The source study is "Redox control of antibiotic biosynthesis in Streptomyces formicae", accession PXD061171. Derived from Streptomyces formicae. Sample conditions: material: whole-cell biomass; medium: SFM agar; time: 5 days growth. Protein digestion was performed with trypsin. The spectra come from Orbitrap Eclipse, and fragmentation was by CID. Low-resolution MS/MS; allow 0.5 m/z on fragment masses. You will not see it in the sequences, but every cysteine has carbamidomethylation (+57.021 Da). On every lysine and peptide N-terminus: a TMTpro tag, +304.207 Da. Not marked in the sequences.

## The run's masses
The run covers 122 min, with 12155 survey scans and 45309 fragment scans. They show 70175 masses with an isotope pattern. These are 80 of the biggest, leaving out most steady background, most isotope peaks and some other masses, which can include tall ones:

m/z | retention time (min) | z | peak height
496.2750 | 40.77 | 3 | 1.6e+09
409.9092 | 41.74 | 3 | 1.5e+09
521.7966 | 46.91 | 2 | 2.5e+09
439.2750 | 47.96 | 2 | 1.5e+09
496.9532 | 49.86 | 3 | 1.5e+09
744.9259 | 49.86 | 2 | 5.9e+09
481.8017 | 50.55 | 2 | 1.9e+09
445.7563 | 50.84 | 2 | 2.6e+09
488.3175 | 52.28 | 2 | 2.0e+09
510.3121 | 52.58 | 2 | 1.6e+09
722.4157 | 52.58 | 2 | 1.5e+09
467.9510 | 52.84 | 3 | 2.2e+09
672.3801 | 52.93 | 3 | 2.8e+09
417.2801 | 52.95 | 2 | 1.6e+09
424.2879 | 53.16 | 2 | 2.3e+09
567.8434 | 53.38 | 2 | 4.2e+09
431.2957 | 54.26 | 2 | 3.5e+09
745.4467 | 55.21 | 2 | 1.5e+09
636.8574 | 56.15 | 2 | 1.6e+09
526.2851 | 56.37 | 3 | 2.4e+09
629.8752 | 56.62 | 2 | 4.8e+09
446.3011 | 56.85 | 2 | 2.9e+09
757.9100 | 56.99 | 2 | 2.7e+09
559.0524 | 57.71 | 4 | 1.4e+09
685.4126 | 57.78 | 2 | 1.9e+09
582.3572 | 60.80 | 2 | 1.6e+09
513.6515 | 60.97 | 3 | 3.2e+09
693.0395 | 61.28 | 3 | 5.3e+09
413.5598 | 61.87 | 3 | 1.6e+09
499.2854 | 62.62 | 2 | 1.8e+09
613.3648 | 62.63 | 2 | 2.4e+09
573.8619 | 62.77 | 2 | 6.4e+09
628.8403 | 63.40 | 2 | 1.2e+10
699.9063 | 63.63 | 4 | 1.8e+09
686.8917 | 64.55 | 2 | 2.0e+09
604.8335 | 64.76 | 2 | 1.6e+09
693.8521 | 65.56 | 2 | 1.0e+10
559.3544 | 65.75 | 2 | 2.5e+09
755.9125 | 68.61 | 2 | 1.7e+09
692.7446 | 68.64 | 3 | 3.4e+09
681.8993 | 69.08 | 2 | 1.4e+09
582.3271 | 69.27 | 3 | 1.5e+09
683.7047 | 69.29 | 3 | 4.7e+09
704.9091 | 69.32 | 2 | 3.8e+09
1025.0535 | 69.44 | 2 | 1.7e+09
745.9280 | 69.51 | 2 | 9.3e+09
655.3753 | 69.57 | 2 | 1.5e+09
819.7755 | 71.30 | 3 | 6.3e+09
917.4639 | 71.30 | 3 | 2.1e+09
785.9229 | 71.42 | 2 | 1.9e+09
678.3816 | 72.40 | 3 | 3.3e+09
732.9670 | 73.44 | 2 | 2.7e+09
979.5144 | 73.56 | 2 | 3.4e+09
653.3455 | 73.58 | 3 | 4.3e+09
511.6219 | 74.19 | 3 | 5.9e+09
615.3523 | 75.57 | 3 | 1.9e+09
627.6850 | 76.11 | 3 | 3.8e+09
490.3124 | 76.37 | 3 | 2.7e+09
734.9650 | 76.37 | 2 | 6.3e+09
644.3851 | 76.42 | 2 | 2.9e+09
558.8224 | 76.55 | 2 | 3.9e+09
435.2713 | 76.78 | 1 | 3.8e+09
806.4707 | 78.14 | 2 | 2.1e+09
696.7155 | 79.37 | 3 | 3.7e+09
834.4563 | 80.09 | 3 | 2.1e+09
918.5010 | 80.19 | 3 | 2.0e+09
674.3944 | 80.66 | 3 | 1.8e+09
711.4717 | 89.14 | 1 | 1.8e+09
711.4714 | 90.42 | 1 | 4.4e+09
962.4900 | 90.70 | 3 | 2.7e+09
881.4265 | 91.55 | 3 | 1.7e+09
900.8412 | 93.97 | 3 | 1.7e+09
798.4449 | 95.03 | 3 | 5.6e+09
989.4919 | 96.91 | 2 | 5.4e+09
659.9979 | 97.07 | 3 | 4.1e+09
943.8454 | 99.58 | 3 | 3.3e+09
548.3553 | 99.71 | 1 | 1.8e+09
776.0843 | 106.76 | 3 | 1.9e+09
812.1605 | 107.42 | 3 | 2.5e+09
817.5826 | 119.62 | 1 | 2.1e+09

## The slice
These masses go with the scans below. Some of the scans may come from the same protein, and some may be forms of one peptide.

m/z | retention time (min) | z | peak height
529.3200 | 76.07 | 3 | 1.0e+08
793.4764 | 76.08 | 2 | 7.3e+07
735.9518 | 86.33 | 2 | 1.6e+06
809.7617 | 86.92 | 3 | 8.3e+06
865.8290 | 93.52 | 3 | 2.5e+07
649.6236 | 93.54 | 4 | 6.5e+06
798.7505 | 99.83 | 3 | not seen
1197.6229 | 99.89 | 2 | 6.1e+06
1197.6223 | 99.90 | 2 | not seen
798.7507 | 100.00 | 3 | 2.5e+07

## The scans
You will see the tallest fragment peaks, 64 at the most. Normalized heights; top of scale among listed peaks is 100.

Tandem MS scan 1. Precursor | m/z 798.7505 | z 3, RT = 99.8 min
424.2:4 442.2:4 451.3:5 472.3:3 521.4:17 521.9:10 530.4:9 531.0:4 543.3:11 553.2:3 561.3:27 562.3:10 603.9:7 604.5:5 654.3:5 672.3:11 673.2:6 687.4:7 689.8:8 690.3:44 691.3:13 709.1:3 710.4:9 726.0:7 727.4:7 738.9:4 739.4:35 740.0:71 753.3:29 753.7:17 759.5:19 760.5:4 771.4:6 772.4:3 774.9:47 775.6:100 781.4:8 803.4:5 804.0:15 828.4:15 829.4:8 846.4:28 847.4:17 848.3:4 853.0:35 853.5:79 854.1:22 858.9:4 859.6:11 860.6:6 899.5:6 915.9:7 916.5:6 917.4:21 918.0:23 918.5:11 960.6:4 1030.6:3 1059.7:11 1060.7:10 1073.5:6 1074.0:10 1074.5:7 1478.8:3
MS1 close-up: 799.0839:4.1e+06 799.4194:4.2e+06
Candidate: VLDGAVTVFDGVAGVEPQSET, probability 99%
Protein: Elongation factor G (fusA, A0A291QDD4)
Interpreted peaks: {"b8++": 530.4, "y5-H2O": 543.3, "y5": 561.3, "y5 iso1": 562.3, "a3": 604.5, "y6-H2O": 672.3, "y6-H2O iso1": 673.2, "b11++": 689.8, "y6": 690.3, "y6 iso1": 691.3, "b12++": 739.4, "b5": 760.5, "y7-H2O": 771.4, "b13++": 774.9, "b14++": 803.4, "y8-H2O": 828.4, "y8": 846.4, "y8 iso1": 847.4, "b15++": 853.5, "b6": 859.6, "b6 iso1": 860.6, "y9-H2O": 899.5, "y9": 917.4, "b16++": 918.0, "b7": 960.6, "b8": 1059.7, "y11": 1073.5, "b19++": 1074.0}

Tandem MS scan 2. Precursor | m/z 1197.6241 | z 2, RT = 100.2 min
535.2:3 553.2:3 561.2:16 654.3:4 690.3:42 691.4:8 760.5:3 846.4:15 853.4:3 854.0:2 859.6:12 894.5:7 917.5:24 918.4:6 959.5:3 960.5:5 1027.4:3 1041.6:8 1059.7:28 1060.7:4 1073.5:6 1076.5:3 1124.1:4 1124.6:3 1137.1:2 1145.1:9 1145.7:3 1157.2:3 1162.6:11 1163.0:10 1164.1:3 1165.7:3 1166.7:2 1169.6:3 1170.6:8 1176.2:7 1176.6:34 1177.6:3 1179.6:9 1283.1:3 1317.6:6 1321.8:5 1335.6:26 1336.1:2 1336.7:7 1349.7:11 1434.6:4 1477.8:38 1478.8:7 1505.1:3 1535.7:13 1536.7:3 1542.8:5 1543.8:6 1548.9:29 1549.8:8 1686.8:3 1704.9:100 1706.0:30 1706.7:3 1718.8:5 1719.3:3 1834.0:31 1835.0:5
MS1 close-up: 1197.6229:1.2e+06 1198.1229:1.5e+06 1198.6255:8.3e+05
The same neutral mass as scan 1, in a different charge state and at about the same time. Recurring here: scan 1's b6, b7, b8, y5, y6, y8, y9 and y11.
Candidate: VLDGAVTVFDGVAGVEPQSET, probability 99%
Protein: Elongation factor G (fusA, A0A291QDD4)
Interpreted peaks: {"y5": 561.2, "y6": 690.3, "y6 iso1": 691.4, "b5": 760.5, "y8": 846.4, "b6": 859.6, "y9": 917.5, "y9 iso1": 918.4, "b7": 960.5, "b8-H2O": 1041.6, "b8": 1059.7, "b8 iso1": 1060.7, "y11": 1073.5, "y12-H2O": 1170.6, "y13-H2O": 1317.6, "b10": 1321.8, "y13": 1335.6, "y14": 1434.6, "b12": 1477.8, "b12 iso1": 1478.8, "y15": 1535.7, "y15 iso1": 1536.7, "b13": 1548.9, "b13 iso1": 1549.8, "b15": 1704.9, "b16": 1834.0, "b16 iso1": 1835.0}

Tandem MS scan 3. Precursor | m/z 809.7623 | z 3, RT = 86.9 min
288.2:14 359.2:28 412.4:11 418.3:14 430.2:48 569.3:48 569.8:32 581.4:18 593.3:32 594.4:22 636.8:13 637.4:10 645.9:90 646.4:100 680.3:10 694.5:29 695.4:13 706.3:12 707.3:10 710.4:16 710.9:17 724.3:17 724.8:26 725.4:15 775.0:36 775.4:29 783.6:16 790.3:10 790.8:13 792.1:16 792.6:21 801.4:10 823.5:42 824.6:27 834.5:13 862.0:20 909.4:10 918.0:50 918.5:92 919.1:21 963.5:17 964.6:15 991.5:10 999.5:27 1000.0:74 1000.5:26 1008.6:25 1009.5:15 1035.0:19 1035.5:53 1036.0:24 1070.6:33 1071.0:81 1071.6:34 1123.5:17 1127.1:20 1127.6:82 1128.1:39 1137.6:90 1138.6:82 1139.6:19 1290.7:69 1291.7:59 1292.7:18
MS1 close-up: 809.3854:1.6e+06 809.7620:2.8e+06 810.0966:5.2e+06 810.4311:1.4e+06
Candidate: LYLEGQEPTEEQLYAAIR, probability 99%
Protein: Elongation factor G (fusA, A0A291QDD4)
Interpreted peaks: {"y2": 288.2, "y3": 359.2, "y4-H2O or b4++": 412.4, "b1": 418.3, "y4": 430.2, "b2": 581.4, "y5": 593.3, "y11-H2O++": 636.8, "y11++": 645.9, "b3": 694.5, "b3 iso1": 695.4, "y6": 706.3, "y12++": 710.4, "b4": 823.5, "b4 iso1": 824.6, "y7": 834.5, "b13++": 918.0, "y8": 963.5, "b14++": 1000.0, "b6": 1008.6, "b6 iso1": 1009.5, "b15++": 1035.0, "b16++": 1070.6, "b17++": 1127.1, "b7": 1137.6, "y11": 1290.7, "y11 iso1": 1291.7}

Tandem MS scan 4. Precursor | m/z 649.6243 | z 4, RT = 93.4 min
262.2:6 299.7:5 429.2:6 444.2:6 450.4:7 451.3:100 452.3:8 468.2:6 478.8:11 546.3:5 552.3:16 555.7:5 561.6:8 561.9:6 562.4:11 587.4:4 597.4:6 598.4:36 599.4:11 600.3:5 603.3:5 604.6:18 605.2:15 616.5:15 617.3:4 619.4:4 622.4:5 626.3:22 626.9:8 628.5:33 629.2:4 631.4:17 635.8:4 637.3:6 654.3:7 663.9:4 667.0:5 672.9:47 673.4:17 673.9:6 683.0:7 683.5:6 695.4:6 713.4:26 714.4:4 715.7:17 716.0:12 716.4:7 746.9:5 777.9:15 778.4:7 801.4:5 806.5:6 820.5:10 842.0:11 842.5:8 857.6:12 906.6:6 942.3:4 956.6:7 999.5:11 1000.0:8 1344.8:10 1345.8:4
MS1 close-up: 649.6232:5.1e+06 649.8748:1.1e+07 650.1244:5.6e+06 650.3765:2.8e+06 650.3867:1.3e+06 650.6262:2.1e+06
Candidate: LGATPIVM[Oxidation]QLPIGAEADFK, probability 99%
Protein: Elongation factor G (fusA, A0A291QDD4)
Interpreted peaks: {"y1": 451.3, "y1 iso1": 452.3, "b7++": 478.8, "b3": 546.3, "b8++": 552.3, "y2": 598.4, "y2 iso1": 599.4, "b9++": 616.5, "y9++": 626.3, "b10-H2O++": 663.9, "b10++": 672.9, "y10++": 683.0, "y3-H2O": 695.4, "y3": 713.4, "y3 iso1": 714.4, "y11++": 746.9, "b12++": 777.9, "b13++": 806.5, "y12++": 820.5, "b14++": 842.0, "b6": 857.6, "b15++": 906.6, "b16++": 942.3, "b7": 956.6, "b17++": 999.5, "b10": 1344.8, "b10 iso1": 1345.8}

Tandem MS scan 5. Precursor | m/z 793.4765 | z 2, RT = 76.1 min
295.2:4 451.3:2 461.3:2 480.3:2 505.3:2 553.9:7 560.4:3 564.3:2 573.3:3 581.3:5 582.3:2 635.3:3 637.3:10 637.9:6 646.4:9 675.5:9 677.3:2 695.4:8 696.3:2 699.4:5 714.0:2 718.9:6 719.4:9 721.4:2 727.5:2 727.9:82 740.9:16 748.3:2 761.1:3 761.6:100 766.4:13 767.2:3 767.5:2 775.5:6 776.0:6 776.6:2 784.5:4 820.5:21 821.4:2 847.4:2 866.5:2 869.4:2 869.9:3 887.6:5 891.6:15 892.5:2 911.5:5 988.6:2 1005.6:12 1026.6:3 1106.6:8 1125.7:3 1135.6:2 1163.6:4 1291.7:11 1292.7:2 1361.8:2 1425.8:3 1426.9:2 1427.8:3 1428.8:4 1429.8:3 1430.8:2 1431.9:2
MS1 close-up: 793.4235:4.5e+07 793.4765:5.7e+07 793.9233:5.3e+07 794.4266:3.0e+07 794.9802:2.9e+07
Candidate: GVVDLVTM[Oxidation]K, probability 90%
Protein: Elongation factor G (fusA, A0A291QDD4)
Interpreted peaks: {"y1": 451.3, "b2": 461.3, "b3": 560.4, "y2-NH3": 581.3, "y2-NH3 iso1": 582.3, "b4": 675.5, "y3": 699.4, "precursor-H2O++": 784.5, "b6-H2O": 869.4, "b6": 887.6, "y5": 911.5, "b7": 988.6, "y6": 1026.6, "y7": 1125.7, "b8": 1135.6}

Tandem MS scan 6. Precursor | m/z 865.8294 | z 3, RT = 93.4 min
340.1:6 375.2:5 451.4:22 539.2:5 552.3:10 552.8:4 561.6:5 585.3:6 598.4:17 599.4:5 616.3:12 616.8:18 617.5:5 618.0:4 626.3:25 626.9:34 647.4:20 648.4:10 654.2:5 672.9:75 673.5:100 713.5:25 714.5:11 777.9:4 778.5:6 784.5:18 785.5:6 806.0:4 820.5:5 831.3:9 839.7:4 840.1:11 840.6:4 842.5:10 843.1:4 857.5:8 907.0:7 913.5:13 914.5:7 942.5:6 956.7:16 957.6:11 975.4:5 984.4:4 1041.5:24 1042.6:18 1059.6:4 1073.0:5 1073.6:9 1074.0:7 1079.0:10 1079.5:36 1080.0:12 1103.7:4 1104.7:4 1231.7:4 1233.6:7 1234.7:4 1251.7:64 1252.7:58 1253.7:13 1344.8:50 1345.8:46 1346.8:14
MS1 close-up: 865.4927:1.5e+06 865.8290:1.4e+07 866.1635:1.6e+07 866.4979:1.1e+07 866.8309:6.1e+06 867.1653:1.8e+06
Same neutral mass as scan 4, in a different charge state and at about the same time. The peaks in common include scan 4's b10, b10++, b12++, y1, y2, y3, y9++ and y12++.
Candidate: LGATPIVM[Oxidation]QLPIGAEADFK, probability 99%
Protein: Elongation factor G (fusA, A0A291QDD4)
Interpreted peaks: {"y1": 451.4, "b8++": 552.3, "y2": 598.4, "y2 iso1": 599.4, "b9++": 616.8, "y9++": 626.3, "b4": 647.4, "b4 iso1": 648.4, "b10++": 672.9, "y3": 713.5, "y3 iso1": 714.5, "b12++": 777.9, "y4": 784.5, "y4 iso1": 785.5, "y12++": 820.5, "b6-H2O": 839.7, "b6": 857.5, "y5": 913.5, "y5 iso1": 914.5, "b7": 956.7, "b7 iso1": 957.6, "y6": 984.4, "y7": 1041.5, "y7 iso1": 1042.6, "b18++": 1073.0, "b8": 1103.7, "b9": 1231.7, "y9": 1251.7, "y9 iso1": 1252.7, "b10": 1344.8, "b10 iso1": 1345.8}

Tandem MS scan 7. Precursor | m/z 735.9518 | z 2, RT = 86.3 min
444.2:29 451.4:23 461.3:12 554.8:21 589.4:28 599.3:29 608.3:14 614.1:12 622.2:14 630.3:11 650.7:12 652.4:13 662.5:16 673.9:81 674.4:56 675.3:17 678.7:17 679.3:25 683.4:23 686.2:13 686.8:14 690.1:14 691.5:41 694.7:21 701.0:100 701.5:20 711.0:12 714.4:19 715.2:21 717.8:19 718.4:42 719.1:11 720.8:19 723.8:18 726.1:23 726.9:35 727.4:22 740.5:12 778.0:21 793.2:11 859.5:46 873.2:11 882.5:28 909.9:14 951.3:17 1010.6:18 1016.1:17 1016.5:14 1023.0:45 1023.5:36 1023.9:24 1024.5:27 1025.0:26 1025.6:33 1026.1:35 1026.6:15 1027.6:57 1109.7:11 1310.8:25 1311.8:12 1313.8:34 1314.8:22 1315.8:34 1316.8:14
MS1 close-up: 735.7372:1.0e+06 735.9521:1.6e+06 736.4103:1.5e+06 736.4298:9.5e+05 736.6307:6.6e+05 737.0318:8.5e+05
Candidate: GVQPLLDAVVR, probability 90%
Protein: Elongation factor G (fusA, A0A291QDD4)
Interpreted peaks: {"y4": 444.2, "b2": 461.3, "b3": 589.4, "b4": 686.2, "precursor-H2O++": 726.9, "y8": 882.5, "y9": 1010.6, "b7": 1027.6, "y10": 1109.7}

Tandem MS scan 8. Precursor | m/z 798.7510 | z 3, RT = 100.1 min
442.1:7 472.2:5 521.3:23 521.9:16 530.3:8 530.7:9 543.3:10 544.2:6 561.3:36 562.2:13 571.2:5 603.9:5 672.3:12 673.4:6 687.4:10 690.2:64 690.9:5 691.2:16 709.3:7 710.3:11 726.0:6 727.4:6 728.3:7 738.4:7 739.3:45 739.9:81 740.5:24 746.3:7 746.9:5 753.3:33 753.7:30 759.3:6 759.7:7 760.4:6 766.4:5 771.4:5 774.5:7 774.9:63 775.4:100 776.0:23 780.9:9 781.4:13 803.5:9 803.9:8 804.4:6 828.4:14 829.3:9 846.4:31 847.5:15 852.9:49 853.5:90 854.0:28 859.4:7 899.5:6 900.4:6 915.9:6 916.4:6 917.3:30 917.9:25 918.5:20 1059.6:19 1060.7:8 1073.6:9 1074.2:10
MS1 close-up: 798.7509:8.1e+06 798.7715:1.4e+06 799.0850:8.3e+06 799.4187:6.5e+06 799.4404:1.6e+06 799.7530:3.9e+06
Same precursor as scan 1 and at about the same time. Recurring here: scan 1's b13++, b14++, b15++, b16++, y5, y6, y8 and y9.
Candidate: VLDGAVTVFDGVAGVEPQSET, probability 90%
Protein: Elongation factor G (fusA, A0A291QDD4)
Interpreted peaks: {"y5-H2O": 543.3, "y5": 561.3, "y5 iso1": 562.2, "y6-H2O": 672.3, "y6-H2O iso1": 673.4, "y6": 690.2, "b12++": 739.9, "y7-H2O": 771.4, "b13++": 774.9, "b14++": 803.5, "y8-H2O": 828.4, "y8": 846.4, "y8 iso1": 847.5, "b15++": 853.5, "b6": 859.4, "y9-H2O": 899.5, "y9-NH3": 900.4, "y9": 917.3, "b16++": 917.9, "b8": 1059.6, "b8 iso1": 1060.7, "b19++ or y11": 1073.6}

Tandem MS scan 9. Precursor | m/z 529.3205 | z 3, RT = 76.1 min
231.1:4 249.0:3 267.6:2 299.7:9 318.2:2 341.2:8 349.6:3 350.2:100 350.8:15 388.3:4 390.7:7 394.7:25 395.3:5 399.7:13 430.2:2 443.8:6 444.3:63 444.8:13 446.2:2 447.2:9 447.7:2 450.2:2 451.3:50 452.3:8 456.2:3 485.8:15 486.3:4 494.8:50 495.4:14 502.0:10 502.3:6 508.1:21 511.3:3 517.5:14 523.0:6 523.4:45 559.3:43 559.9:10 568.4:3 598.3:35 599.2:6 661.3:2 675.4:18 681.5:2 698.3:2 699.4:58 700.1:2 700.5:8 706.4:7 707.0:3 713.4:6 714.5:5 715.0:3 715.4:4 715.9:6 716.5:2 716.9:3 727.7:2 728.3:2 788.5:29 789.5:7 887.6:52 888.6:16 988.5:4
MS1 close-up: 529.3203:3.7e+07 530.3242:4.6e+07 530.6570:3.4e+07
The same neutral mass as scan 5, at another charge and at about the same time. Shared peaks include that scan's b4, b6, b7, y1 and y3.
Candidate: GVVDLVTM[Oxidation]K, probability 99%
Protein: Elongation factor G (fusA, A0A291QDD4)
Interpreted peaks: {"y2++": 299.7, "y3++": 350.2, "b5++": 394.7, "y4++": 399.7, "b6++": 444.3, "y5-H2O++": 447.2, "y1": 451.3, "y1 iso1": 452.3, "y5++": 456.2, "b7-H2O++": 485.8, "b7++": 494.8, "precursor-H2O+++": 523.4, "b8-H2O++": 559.3, "b8++": 568.4, "y2": 598.3, "y2 iso1": 599.2, "b4": 675.4, "y3-H2O": 681.5, "y3": 699.4, "b5": 788.5, "b5 iso1": 789.5, "b6": 887.6, "b6 iso1": 888.6, "b7": 988.5}

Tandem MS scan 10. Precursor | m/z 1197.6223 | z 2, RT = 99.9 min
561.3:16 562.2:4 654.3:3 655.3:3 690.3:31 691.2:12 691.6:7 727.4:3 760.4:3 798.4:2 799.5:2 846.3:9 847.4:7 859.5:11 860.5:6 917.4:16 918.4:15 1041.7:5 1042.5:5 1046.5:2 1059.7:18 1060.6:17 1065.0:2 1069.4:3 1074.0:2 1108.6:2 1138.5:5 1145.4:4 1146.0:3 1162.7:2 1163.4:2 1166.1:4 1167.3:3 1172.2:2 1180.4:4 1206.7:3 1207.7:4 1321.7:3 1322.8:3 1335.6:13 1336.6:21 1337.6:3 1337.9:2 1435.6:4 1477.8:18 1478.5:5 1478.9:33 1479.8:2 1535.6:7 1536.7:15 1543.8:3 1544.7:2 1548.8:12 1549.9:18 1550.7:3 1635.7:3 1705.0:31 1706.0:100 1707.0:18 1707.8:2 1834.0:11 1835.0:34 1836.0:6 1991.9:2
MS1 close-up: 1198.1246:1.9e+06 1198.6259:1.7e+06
The same neutral mass as scan 1, in a different charge state and at about the same time. The peaks in common include scan 1's b5, b6, b8, y5, y6, y8 and y9.
Candidate: VLDGAVTVFDGVAGVEPQSET, probability 99%
Protein: Elongation factor G (fusA, A0A291QDD4)
Interpreted peaks: {"y5": 561.3, "y5 iso1": 562.2, "y6": 690.3, "y6 iso1": 691.2, "b5": 760.4, "y8": 846.3, "b6": 859.5, "b6 iso1": 860.5, "y9": 917.4, "b8-H2O": 1041.7, "b8": 1059.7, "b9": 1206.7, "b10": 1321.7, "b10 iso1": 1322.8, "y13": 1335.6, "b12": 1477.8, "y15": 1535.6, "b13": 1548.8, "b15": 1705.0, "y17": 1706.0, "y17 iso1": 1707.0, "b16": 1834.0}

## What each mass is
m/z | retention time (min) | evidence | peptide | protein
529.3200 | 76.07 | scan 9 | GVVDLVTM[Oxidation]K | fusA
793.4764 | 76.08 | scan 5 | GVVDLVTM[Oxidation]K | fusA
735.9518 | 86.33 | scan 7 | GVQPLLDAVVR | fusA
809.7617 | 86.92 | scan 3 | LYLEGQEPTEEQLYAAIR | fusA
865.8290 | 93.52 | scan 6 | LGATPIVM[Oxidation]QLPIGAEADFK | fusA
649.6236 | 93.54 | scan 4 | LGATPIVM[Oxidation]QLPIGAEADFK | fusA
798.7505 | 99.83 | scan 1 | VLDGAVTVFDGVAGVEPQSET | fusA
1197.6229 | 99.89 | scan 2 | VLDGAVTVFDGVAGVEPQSET | fusA
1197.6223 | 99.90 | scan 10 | VLDGAVTVFDGVAGVEPQSET | fusA
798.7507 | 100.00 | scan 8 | VLDGAVTVFDGVAGVEPQSET | fusA

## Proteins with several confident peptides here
- Scans 1, 2, 3, 4, 5, 6, 7, 8, 9 and 10: 5 peptides of Elongation factor G (fusA, A0A291QDD4). These scans cover residues 103-123, 160-187, 235-252 and 279-289 of its 708 residues.